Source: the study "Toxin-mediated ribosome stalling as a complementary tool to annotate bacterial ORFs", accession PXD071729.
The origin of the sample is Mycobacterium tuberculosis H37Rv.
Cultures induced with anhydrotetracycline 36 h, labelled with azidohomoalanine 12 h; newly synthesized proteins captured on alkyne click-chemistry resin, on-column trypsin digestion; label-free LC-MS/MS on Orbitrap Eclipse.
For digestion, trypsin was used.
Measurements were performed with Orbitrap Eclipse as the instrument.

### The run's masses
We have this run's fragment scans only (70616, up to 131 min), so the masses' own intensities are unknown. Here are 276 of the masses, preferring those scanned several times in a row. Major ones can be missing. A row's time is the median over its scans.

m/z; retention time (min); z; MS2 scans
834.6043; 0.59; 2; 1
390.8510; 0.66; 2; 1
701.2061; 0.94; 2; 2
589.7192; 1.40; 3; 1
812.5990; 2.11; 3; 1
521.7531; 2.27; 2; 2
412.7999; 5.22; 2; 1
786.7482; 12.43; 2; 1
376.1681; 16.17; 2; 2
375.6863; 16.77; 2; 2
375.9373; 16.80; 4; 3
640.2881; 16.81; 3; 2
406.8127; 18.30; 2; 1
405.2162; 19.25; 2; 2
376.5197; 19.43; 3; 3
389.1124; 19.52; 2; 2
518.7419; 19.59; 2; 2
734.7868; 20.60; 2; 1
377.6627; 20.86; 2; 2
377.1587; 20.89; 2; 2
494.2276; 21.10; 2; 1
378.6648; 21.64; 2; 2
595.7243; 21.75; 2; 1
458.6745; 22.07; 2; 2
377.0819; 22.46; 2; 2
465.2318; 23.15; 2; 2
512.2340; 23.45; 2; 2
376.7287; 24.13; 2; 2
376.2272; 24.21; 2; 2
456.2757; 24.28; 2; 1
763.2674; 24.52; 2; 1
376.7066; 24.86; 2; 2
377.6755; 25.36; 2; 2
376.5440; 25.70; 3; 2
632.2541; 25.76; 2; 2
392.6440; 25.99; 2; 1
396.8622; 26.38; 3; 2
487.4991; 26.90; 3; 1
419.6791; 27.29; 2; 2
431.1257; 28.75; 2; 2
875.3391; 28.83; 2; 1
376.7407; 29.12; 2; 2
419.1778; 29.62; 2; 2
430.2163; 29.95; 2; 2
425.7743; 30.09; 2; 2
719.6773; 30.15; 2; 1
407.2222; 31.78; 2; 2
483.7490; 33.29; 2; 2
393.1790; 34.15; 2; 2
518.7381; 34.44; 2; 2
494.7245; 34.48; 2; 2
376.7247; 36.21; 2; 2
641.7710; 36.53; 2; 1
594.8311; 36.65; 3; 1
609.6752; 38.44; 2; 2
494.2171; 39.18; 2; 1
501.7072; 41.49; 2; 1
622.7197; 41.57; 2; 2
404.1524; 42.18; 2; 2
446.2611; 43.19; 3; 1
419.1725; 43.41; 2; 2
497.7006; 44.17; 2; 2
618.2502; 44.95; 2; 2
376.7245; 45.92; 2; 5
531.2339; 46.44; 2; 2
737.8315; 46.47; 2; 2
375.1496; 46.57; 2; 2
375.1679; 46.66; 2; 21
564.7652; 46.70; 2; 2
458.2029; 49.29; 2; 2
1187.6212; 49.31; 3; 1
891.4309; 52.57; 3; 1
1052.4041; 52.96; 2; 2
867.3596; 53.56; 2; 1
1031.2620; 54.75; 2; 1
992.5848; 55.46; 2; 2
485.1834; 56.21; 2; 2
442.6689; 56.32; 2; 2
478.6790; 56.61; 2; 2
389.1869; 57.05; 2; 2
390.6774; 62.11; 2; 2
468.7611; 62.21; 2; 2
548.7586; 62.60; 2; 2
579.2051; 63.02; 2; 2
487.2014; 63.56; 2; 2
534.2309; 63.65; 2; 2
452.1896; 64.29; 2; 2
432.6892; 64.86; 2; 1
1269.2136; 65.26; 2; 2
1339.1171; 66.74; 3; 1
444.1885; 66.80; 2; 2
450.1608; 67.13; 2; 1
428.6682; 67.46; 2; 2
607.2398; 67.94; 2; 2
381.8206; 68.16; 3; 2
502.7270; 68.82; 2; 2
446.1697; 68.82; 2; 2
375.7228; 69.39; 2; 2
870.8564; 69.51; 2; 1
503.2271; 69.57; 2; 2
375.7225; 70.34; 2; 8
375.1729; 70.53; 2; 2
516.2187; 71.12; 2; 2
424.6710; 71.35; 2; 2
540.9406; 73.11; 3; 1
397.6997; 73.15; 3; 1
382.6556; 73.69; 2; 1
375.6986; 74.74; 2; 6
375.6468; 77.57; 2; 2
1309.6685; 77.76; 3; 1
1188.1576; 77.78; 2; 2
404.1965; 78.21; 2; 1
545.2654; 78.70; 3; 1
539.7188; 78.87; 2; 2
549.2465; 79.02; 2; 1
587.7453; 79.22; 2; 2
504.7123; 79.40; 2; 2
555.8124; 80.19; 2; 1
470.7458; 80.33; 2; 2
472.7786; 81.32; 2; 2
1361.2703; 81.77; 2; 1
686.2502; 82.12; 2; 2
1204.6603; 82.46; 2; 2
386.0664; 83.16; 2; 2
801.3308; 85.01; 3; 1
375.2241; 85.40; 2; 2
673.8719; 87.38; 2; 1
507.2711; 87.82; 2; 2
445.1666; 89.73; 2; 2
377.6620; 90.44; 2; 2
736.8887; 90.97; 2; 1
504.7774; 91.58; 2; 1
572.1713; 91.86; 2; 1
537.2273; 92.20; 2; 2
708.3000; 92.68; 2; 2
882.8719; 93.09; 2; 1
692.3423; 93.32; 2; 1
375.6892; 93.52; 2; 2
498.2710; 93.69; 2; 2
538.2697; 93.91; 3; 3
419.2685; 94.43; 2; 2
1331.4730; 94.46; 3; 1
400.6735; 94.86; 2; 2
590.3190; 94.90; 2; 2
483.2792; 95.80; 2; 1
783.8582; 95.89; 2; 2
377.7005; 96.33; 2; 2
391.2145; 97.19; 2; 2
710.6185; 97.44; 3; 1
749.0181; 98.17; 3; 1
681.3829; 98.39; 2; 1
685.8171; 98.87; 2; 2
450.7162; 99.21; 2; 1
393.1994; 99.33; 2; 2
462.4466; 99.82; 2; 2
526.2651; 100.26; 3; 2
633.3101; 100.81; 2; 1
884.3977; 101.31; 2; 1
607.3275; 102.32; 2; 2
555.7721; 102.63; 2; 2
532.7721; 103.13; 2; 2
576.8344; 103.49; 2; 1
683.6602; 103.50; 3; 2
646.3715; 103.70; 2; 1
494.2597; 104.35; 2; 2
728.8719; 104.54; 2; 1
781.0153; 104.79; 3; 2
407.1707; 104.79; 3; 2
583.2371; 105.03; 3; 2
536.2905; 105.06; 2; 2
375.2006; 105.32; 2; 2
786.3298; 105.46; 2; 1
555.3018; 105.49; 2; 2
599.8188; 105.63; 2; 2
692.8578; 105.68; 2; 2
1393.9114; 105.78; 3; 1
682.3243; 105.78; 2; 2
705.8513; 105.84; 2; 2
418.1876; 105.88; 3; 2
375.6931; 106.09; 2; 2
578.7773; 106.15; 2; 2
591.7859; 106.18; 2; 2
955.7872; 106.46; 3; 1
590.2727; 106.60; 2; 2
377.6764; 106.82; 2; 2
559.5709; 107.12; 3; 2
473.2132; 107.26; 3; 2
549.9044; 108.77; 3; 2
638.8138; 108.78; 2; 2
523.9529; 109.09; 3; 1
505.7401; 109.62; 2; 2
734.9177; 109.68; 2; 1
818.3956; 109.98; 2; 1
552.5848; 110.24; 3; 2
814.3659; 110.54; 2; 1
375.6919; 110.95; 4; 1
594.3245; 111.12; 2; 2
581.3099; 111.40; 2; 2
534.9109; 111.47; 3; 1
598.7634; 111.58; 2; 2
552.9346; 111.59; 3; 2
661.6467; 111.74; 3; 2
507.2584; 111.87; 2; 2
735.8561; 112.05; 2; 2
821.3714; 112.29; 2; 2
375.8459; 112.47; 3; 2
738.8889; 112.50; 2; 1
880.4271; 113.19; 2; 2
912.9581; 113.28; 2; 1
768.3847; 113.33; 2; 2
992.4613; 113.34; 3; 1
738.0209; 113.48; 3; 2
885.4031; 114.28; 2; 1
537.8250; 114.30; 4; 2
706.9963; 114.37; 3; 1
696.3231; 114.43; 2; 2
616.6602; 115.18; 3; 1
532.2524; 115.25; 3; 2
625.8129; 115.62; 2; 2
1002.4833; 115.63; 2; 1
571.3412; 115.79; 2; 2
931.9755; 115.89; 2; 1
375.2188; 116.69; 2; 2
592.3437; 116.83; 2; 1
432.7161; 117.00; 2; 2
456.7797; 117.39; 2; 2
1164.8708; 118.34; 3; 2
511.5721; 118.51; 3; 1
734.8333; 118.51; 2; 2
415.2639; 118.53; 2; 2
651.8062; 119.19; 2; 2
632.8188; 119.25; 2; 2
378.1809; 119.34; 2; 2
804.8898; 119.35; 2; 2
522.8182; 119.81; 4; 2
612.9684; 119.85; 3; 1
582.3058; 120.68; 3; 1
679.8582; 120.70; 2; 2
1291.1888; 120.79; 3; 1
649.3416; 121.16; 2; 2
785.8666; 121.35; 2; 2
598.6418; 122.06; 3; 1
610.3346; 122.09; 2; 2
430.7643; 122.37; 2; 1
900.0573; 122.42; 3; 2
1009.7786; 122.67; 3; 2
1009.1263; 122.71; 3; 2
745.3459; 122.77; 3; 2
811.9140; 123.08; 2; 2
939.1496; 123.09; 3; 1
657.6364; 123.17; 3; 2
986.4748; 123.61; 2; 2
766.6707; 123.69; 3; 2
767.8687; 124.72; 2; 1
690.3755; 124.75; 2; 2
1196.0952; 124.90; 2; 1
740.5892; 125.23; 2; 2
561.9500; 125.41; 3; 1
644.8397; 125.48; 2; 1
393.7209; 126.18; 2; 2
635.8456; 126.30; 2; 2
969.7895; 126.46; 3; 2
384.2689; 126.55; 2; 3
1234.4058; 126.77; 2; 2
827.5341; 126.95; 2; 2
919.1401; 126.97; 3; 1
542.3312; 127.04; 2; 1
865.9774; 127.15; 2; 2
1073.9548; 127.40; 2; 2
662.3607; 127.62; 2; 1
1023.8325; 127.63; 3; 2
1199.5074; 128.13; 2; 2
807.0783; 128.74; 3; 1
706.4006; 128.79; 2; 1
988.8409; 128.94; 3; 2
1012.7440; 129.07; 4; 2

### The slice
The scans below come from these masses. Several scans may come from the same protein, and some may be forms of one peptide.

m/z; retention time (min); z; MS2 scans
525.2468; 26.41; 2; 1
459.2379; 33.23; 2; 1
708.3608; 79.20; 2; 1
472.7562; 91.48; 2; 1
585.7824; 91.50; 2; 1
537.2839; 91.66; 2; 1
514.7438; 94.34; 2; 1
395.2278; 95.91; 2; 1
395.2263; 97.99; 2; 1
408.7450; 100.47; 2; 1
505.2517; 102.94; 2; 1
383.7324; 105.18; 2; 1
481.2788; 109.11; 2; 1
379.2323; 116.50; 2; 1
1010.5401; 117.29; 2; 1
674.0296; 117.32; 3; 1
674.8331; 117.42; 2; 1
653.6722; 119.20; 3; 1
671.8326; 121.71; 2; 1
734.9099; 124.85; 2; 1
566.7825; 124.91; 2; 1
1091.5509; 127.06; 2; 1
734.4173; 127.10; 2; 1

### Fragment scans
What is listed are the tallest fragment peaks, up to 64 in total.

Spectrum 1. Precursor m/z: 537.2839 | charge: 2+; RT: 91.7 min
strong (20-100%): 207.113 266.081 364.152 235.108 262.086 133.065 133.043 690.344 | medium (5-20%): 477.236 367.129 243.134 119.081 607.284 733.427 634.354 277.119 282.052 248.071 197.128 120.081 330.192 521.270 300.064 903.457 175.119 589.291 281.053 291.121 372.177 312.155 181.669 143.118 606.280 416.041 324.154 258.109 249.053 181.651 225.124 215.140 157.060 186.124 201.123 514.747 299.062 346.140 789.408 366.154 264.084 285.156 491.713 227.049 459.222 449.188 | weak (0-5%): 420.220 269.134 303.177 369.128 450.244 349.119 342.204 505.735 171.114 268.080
Candidates, best first:
* VANVTVDREA, probability 90%
Assigned peaks:
690.344  y6
903.457  y8
589.291  y5
143.118  a2
789.408  y7
285.156  b3
171.114  b2
Looks chimeric with: SFEIEVTC(cam)S, charge 2, m/z 536.24; its peaks: b2 235.108, y2 266.081, b3 364.152, y3 367.129, b4 477.236, b5 606.280

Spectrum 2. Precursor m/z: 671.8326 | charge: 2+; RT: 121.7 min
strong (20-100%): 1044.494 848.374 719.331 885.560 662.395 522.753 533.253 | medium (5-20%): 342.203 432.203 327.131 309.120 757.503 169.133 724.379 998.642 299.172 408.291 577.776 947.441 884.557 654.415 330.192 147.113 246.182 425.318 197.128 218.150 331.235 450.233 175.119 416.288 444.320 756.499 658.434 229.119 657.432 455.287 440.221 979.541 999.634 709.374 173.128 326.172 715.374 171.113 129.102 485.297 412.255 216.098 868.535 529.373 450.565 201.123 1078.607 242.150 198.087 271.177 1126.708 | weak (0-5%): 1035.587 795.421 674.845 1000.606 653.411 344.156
Candidates, best first:
* LGQPVEWTPC(cam)R, probability 99%
Assigned peaks:
1044.494  y8
848.374  y6
719.331  y5
522.753  y8++
533.253  y4
432.203  y3
299.172  b3
577.776  y9-H2O++
947.441  y7
175.119  y1
326.172  internal-PVE
171.113  b2
271.177  a3
Looks chimeric with: QSQLQVQIAVVK, charge 2, m/z 670.90; its peaks: y1 147.113, b2 216.098, y2 246.182, b3 344.156, y4 416.288, y5 529.373, y6 657.432, y7 756.499, y8 884.557

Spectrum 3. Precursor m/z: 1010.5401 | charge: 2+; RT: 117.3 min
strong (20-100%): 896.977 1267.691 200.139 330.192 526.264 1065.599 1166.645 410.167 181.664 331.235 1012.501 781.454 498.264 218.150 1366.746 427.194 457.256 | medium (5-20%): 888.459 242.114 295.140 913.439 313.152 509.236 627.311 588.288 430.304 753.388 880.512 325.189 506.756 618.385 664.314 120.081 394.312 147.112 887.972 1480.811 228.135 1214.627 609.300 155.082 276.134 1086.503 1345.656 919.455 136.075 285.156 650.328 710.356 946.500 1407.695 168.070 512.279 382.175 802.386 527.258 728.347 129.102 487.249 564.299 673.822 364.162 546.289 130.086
Candidates, best first:
* NLPGSANVTTGQVYSTVIAK, probability 99%
Assigned peaks:
896.977  y18++
1267.691  y12
200.139  a2
526.264  internal-PGSANV
1065.599  y10
1166.645  y11
331.235  y3
1012.501  b11
781.454  y7
218.150  y2
1366.746  y13
427.194  internal-PGSAN
888.459  y18-NH3++
242.114  internal-PGS
313.152  internal-PGSA
430.304  y4
753.388  b8
880.512  y8
325.189  b3
618.385  y6
147.112  y1
887.972  y18-H2O++
1480.811  y14
228.135  b2
155.082  internal-PG
136.075  Y immonium
285.156  internal-ANV
129.102  y1-H2O
130.086  y1-NH3

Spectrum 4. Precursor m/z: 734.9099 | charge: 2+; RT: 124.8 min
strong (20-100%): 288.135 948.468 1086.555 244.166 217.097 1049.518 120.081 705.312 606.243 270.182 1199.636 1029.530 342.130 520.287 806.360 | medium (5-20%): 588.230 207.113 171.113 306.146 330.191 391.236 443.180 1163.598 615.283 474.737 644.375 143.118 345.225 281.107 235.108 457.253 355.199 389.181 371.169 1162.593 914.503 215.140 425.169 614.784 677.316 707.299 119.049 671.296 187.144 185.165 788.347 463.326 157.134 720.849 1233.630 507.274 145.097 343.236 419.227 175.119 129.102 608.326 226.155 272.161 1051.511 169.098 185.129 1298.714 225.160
Candidates, best first:
* AVVIGN(deam)GNVALDVAR, probability 99%
Assigned peaks:
1086.555  y11
270.182  b3
1199.636  y12
1029.530  y10
171.113  b2
644.375  y6
143.118  a2
345.225  y3
914.503  y9
175.119  y1
1298.714  y13

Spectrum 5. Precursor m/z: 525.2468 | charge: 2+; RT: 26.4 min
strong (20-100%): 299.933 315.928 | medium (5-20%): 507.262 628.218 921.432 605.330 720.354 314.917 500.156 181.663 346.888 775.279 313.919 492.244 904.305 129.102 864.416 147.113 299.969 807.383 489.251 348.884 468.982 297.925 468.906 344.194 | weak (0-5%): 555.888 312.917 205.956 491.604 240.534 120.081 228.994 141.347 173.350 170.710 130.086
Candidates, best first:
* GAGGSDLDTTR, probability 90%
Assigned peaks:
921.432  y9
605.330  y5
720.354  y6
492.244  y4
864.416  y8
807.383  y7

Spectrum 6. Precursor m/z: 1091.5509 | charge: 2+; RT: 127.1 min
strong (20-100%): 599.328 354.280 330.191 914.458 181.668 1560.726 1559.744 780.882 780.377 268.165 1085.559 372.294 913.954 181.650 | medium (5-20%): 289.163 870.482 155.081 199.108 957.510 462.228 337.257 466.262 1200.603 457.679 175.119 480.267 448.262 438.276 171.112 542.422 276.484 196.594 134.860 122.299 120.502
Candidates, best first:
* GVPTPGLPFDDQSGTIPNVGGR at M+1, probability 90%
Assigned peaks:
599.328  y6
914.458  y18++ isotope
1559.744  y15
780.882  y15++ isotope
780.377  y15++
268.165  internal-PGL
1085.559  y11
913.954  y18++
289.163  y3
870.482  y9
957.510  y10
1200.603  y12
175.119  y1

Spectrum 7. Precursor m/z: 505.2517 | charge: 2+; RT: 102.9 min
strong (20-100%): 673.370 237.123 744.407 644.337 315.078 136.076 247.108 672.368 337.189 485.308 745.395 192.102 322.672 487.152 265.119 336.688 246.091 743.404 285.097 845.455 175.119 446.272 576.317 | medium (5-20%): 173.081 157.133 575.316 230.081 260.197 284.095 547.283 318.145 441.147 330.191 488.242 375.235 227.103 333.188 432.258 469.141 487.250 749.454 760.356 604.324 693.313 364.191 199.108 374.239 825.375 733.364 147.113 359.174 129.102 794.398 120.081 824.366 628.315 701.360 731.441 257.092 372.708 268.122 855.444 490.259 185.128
Candidates, best first:
* TYTPGDSLR, probability 99%
Assigned peaks:
237.123  a2
644.337  y6
136.076  Y immonium
247.108  b2-H2O
322.672  y6++
265.119  b2
175.119  y1
547.283  y5
375.235  y3
364.191  y7-H2O++
490.259  y4
Looks chimeric with: YTAPEISAR, charge 2, m/z 504.26; its peaks: y3 333.188, y4 446.272, y5 575.316, y6 672.368, y7 743.404

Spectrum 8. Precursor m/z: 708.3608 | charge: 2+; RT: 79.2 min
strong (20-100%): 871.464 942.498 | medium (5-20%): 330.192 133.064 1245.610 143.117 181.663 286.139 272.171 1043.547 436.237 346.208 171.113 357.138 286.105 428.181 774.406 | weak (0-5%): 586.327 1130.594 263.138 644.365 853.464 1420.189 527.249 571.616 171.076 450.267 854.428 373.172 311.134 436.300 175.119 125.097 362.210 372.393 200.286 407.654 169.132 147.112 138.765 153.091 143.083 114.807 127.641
Candidates, best first:
* AVDSTAPTSSVQPR, probability 99%
Assigned peaks:
871.464  y8
942.498  y9
1245.610  y12
143.117  a2
286.139  b3
272.171  y2
1043.547  y10
436.237  y8++
171.113  b2
774.406  y7
586.327  y5
1130.594  y11
527.249  b6-H2O
854.428  y8-NH3
373.172  b4
175.119  y1

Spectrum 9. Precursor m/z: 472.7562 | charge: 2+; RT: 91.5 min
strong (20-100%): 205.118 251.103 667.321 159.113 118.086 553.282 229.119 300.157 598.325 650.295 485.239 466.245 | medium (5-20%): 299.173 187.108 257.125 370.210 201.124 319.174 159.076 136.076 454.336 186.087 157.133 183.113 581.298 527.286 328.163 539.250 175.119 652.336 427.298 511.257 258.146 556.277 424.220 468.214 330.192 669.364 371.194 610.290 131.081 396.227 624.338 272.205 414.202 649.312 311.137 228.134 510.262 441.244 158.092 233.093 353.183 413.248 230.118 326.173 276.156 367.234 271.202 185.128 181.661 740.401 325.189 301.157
Candidates, best first:
* LDALNAAASV, probability 99%
Assigned peaks:
205.118  y2
118.086  y1
229.119  b2
300.157  b3
598.325  b6
299.173  internal-ALN
187.108  y2-H2O
257.125  internal-NAA
370.210  internal-ALNA
201.124  a2
581.298  b6-NH3
527.286  b5
328.163  internal-NAAA
652.336  b7-NH3
258.146  y3-H2O
669.364  b7
414.202  internal-DALN
510.262  b5-NH3
413.248  b4
276.156  y3
740.401  b8

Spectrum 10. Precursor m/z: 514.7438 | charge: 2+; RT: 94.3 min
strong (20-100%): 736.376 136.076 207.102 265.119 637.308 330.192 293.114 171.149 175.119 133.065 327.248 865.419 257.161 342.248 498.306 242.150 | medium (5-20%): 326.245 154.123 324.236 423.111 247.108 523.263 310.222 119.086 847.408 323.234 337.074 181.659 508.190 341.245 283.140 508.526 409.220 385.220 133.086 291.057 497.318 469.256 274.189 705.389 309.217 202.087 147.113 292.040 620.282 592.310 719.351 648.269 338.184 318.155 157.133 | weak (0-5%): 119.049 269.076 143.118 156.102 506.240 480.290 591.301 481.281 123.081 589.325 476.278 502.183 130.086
Candidates, best first:
* YEVNNAYR, probability 99%
Assigned peaks:
736.376  y6
136.076  Y immonium
265.119  a2
637.308  y5
293.114  b2
175.119  y1
865.419  y7
523.263  y4
847.408  y7-H2O
409.220  y3
620.282  y5-NH3
719.351  y6-NH3
338.184  y2
506.240  y4-NH3

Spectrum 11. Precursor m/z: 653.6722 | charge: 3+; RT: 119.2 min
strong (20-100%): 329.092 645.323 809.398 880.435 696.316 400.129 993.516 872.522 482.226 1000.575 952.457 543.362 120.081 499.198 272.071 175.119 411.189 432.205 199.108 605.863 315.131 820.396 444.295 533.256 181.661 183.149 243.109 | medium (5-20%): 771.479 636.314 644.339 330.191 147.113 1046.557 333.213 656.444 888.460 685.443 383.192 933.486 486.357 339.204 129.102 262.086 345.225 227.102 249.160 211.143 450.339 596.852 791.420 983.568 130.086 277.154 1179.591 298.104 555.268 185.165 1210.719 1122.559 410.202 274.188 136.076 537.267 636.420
Candidates, best first:
* C(pyrocam)AGGAVYSPIQTDLVVAVR, probability 70%
Assigned peaks:
329.092  b4
400.129  b5
872.522  y8
1000.575  y9
543.362  y5
499.198  b6
272.071  b3
175.119  y1
605.863  y11++
444.295  y4
771.479  y7
656.444  y6
339.204  internal-PIQ
345.225  y3
596.852  y11-H2O++
1210.719  y11
274.188  y2
136.076  Y immonium

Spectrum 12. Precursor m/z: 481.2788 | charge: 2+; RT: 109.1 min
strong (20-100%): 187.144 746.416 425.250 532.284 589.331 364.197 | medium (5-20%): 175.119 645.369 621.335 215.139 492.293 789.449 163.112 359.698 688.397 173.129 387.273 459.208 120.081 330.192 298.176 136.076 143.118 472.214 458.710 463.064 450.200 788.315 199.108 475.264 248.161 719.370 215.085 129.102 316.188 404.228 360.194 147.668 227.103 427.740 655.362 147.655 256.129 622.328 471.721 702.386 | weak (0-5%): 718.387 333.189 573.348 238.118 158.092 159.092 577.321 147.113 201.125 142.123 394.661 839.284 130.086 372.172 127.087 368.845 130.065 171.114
Candidates, best first:
* TITIGAAGTR at M+1, probability 90%
* ITAVM(ox)AALR, probability 5%
More than one sequence is compatible with the scan.
Assigned peaks (first sequence):
187.144  a2
746.416  y8
532.284  y6
175.119  y1
645.369  y7
215.139  b2
298.176  b3-H2O
475.264  y5
316.188  b3
404.228  y4
333.189  y3
158.092  y1-NH3

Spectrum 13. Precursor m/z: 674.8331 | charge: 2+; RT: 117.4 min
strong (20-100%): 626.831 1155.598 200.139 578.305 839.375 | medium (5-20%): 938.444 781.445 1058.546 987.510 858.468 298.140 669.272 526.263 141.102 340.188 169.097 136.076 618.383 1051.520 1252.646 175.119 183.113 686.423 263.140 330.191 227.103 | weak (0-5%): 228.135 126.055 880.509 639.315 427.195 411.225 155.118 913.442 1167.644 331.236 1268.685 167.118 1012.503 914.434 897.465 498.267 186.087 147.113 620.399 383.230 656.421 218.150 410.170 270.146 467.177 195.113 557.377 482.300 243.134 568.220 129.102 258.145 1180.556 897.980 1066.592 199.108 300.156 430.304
Candidates, best first:
* APELVGITTC(cam)C(cam)K, probability 99%
Assigned peaks:
839.375  y7
938.444  y8
781.445  b8
298.140  b3
669.272  y5
526.263  y9++
141.102  a2
340.188  internal-PEL
169.097  b2
1051.520  y9
639.315  y11++
411.225  b4
147.113  y1
383.230  a4
270.146  a3
467.177  y3
568.220  y4
129.102  y1-H2O
Looks chimeric with: NLPGSANVTTGQVYSTVIAK, charge 3, m/z 674.03; its peaks: y2 218.150, b2 228.135, y3 331.236, y4 430.304, y6 618.383, y8 880.509, b11 1012.503

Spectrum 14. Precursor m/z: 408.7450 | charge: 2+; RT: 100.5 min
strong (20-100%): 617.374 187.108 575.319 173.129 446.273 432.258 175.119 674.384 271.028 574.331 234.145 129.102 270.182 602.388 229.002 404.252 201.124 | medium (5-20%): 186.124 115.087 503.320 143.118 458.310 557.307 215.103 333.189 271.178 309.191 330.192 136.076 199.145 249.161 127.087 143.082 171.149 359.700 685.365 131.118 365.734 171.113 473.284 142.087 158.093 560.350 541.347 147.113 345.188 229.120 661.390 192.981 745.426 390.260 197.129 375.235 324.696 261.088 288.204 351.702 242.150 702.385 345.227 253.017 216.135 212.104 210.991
Candidates, best first:
* DVVVAVSK, probability 99%
Assigned peaks:
187.108  a2
234.145  y2
129.102  y1-H2O
602.388  y6
404.252  y4
503.320  y5
215.103  b2
147.113  y1
216.135  y2-H2O
Looks chimeric with: SLGKVGTR, charge 2, m/z 409.25; its peaks: y1 175.119, b2 201.124, y3 333.189, y4 432.258, y5 560.350, y6 617.374

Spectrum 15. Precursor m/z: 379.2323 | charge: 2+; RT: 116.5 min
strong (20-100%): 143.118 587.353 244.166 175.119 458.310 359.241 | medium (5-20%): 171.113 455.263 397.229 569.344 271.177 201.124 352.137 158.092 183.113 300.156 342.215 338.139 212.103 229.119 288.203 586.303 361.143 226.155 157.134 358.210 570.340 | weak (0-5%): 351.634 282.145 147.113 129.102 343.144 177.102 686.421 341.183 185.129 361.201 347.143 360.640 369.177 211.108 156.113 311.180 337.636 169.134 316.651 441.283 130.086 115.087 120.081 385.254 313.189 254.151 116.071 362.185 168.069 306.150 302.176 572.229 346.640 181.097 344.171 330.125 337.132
Candidates, best first:
* AVEVALR, probability 99%
Assigned peaks:
143.118  a2
587.353  y5
175.119  y1
458.310  y4
359.241  y3
171.113  b2
569.344  y5-H2O
271.177  y2-NH3
201.124  internal-VE-CO
158.092  y1-NH3
300.156  b3
342.215  y3-NH3
229.119  internal-VE
288.203  y2
157.134  internal-AL-CO
282.145  b3-H2O
686.421  y6
185.129  internal-AL
211.108  internal-VE-H2O
441.283  y4-NH3

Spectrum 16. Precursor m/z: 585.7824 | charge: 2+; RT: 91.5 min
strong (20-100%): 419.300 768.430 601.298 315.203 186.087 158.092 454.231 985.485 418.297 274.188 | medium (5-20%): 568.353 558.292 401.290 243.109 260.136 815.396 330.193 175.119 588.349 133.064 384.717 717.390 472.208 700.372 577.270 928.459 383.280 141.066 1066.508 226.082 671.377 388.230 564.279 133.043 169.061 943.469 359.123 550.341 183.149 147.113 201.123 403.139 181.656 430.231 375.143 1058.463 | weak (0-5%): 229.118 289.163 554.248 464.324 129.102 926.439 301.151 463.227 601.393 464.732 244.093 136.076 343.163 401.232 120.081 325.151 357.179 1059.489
Candidates, best first:
* NAGC(cam)PLGADPAK, probability 99%
Assigned peaks:
768.430  y8
315.203  y3
186.087  b2
158.092  a2
454.231  internal-PLGAD
985.485  y10
558.292  y6
243.109  b3
384.717  y8++
577.270  precursor-NH3++
928.459  y9
226.082  b3-NH3
671.377  y7
133.043  C(cam) immonium
169.061  b2-NH3
147.113  y1
201.123  y2-NH3
403.139  b4
430.231  y4
375.143  a4
129.102  y1-H2O
464.732  y9++
244.093  internal-GAD
Looks chimeric with: LDQDVPDDVR, charge 2, m/z 586.28; its peaks: y1 175.119, b2 229.118, y2 274.188, b3 357.179, b4 472.208, y5 601.298, y7 815.396

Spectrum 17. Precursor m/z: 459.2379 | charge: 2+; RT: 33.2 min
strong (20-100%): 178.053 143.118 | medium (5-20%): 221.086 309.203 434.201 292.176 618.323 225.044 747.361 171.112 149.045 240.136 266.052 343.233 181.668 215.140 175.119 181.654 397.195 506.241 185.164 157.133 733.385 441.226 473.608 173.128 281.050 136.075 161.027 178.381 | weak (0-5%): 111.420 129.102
Candidates, best first:
* AVELAGSDR, probability 75%
Assigned peaks:
143.118  a2
434.201  y4
618.323  y6
747.361  y7
171.112  b2
175.119  y1

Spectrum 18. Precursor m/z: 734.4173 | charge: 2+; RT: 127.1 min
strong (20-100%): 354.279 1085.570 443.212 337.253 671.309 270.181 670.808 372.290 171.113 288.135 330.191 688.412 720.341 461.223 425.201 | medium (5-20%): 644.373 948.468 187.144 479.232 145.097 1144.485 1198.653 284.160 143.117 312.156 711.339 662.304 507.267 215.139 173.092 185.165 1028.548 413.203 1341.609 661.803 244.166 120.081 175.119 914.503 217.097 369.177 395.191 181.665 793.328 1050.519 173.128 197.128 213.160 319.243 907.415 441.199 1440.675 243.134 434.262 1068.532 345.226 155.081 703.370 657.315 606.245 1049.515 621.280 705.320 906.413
Compared with scan 4, this peptide measures about 0.99 Da lighter. Shared peaks include scan 4's b2, b3, y1, y3, y6 and y9. Moved by the same mass: that scan's y10 to 1028.548, y11 to 1085.570, y12 to 1198.653.
Candidates, best first:
* AVVIGNGNVALDVAR, probability 99%
Assigned peaks:
1085.570  y11
270.181  b3
171.113  b2
644.373  y6
1198.653  y12
143.117  a2
1028.548  y10
175.119  y1
914.503  y9
345.226  y3

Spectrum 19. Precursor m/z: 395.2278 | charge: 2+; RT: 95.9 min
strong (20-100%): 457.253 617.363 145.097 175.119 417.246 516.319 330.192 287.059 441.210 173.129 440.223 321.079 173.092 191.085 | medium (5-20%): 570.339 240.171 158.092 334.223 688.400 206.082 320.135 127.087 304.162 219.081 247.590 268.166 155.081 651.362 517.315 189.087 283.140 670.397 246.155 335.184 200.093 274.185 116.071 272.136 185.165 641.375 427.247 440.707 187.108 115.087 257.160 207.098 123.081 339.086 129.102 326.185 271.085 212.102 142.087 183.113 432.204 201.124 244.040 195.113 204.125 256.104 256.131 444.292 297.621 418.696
Candidates, best first:
* TATVIER, probability 98%
Assigned peaks:
617.363  y5
145.097  a2
175.119  y1
417.246  y3
516.319  y4
173.092  b2
158.092  y1-NH3
688.400  y6
304.162  y2
155.081  b2-H2O
256.131  b3-H2O

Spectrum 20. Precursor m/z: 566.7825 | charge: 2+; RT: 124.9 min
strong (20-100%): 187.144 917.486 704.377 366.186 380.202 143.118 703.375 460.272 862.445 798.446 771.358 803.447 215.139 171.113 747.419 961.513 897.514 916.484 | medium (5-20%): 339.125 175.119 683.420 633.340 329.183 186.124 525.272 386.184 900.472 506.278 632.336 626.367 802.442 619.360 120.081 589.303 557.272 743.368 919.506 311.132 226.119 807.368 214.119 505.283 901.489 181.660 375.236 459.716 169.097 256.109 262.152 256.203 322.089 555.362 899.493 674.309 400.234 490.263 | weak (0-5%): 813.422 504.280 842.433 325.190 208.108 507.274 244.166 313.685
Candidates, best first:
* TLFPNC(cam)PAGR, probability 98%
Assigned peaks:
187.144  a2
771.358  y7
215.139  b2
175.119  y1
386.184  y7++
120.081  F immonium
459.716  y8++
674.309  y6
400.234  y4
Looks chimeric with: TLNVAQELSR, charge 2, m/z 565.81; its peaks: y2 262.152, b3 329.183, y3 375.236, y4 504.280, y5 632.336, y6 703.375, y7 802.442, y8 916.484

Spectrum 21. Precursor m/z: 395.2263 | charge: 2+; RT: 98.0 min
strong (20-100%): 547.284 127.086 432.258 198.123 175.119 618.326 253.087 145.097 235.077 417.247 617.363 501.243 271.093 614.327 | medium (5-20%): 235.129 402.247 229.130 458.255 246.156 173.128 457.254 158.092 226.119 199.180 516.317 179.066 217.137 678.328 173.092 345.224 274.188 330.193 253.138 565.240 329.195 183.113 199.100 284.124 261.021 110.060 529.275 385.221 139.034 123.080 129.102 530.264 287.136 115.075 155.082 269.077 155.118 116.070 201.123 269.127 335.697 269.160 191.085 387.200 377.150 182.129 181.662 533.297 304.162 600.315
The same precursor as scan 19, but 2 min later. Recurring here: that scan's b2, y1, y2, y3, y4 and y5.
Candidates, best first:
* TATVIER, probability 98%
Assigned peaks:
175.119  y1
145.097  a2
417.247  y3
617.363  y5
158.092  y1-NH3
516.317  y4
173.092  b2
287.136  y2-NH3
155.082  b2-H2O
335.697  y6-H2O++
304.162  y2

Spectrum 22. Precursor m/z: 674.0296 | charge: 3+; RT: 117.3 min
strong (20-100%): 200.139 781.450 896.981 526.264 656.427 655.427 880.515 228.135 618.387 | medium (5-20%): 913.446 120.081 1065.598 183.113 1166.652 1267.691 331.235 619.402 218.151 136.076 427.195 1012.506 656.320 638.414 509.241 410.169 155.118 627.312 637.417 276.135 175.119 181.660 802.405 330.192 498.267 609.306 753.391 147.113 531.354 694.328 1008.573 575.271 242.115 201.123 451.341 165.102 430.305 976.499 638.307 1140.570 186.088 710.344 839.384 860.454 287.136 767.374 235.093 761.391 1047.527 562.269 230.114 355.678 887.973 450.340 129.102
The same neutral mass as scan 3, in a different charge state and at about the same time. The peaks in common include that scan's y4, y6, y7, y8, y10, y11, y12 and y18++.
Candidates, best first:
* NLPGSANVTTGQVYSTVIAK, probability 99%
Assigned peaks:
200.139  a2
781.450  y7
896.981  y18++
526.264  internal-PGSANV
880.515  y8
228.135  b2
618.387  y6
1065.598  y10
1166.652  y11
1267.691  y12
331.235  y3
218.151  y2
136.076  Y immonium
427.195  internal-PGSAN
1012.506  b11
753.391  b8
147.113  y1
531.354  y5
1008.573  y9
242.115  internal-PGS
201.123  y2-NH3
430.305  y4
1140.570  b12
186.088  internal-AN
287.136  internal-TGQ
887.973  y18-H2O++
129.102  y1-H2O

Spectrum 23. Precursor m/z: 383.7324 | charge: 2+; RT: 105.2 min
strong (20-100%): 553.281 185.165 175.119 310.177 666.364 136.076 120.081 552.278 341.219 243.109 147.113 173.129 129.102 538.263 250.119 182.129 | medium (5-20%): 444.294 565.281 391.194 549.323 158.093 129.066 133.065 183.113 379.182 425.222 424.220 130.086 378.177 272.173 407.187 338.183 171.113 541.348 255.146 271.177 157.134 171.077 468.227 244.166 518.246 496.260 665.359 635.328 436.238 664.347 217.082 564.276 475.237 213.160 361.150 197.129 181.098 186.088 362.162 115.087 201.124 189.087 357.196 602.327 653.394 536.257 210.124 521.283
Candidates, best first:
* QPGVPLR, probability 75%
Assigned peaks:
175.119  y1
158.093  y1-NH3
541.348  y5
255.146  a3
271.177  y5++
Looks chimeric with: VLGANYK, charge 2, m/z 382.72; its peaks: y1 147.113, b2 213.160, y2 310.177, b4 341.219, y3 424.220, y5 552.278, y6 665.359

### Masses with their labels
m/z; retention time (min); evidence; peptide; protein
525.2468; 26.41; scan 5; GAGGSDLDTTR; Transmembrane protein (P71599)
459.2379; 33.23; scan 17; AVELAGSDR (uncertain); rnpA, if the peptide is right
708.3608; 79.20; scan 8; AVDSTAPTSSVQPR; Transmembrane protein (P71599)
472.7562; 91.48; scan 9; LDALNAAASV; Uncharacterized protein (O07738)
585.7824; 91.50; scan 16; NAGC(cam)PLGADPAK; hip1
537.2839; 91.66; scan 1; VANVTVDREA; papA1
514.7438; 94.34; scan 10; YEVNNAYR; pyrG
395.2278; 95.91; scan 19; TATVIER; Uncharacterized protein (O07738)
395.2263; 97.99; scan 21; TATVIER; Uncharacterized protein (O07738)
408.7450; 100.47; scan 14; DVVVAVSK; Uncharacterized protein (O07738)
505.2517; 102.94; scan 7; TYTPGDSLR; Transmembrane protein (P71599)
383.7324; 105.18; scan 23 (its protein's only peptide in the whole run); QPGVPLR (uncertain); Uncharacterized protein (A0A654ZT58), if the peptide is right (rests on one peptide)
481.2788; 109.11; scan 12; TITIGAAGTR at M+1; Uncharacterized protein (O07428)
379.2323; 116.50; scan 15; AVEVALR; dxs
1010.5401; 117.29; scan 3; NLPGSANVTTGQVYSTVIAK; pyrG
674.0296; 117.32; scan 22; NLPGSANVTTGQVYSTVIAK; pyrG
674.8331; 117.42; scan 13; APELVGITTC(cam)C(cam)K; Transmembrane protein (P71599)
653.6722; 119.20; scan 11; C(pyrocam)AGGAVYSPIQTDLVVAVR (uncertain); accD4, if the peptide is right
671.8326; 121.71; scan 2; LGQPVEWTPC(cam)R; hip1
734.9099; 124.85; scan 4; AVVIGN(deam)GNVALDVAR; fprA
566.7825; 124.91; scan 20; TLFPNC(cam)PAGR; Hypothetical arginine and alanine rich protein (P71649)
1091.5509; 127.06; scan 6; GVPTPGLPFDDQSGTIPNVGGR at M+1; fprA
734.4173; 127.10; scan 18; AVVIGNGNVALDVAR; fprA

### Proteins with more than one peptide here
- Scans 2 and 16: 2 peptides of Serine protease Hip1 (hip1, P9WHR3). These scans cover residues 46-56 and 285-296 of its 520 residues.
- Scans 3, 10 and 22: 2 peptides of CTP synthase (pyrG, P9WHK7). These scans cover residues 89-108 and 478-485 of its 586 residues.
- Scans 4, 6 and 18: 2 peptides of NADPH-ferredoxin reductase FprA (fprA, P9WIQ3). These scans cover residues 150-164 and 326-347 of its 456 residues.
- Scans 5, 7, 8 and 13: 4 peptides of Transmembrane protein (Rv0029, P71599). These scans cover residues 129-139, 228-248 and 250-263 of its 365 residues.
- Scans 9, 14, 19 and 21: 3 peptides of Uncharacterized protein (Rv1894c, O07738). These scans cover residues 23-30, 349-355 and 367-376 of its 376 residues.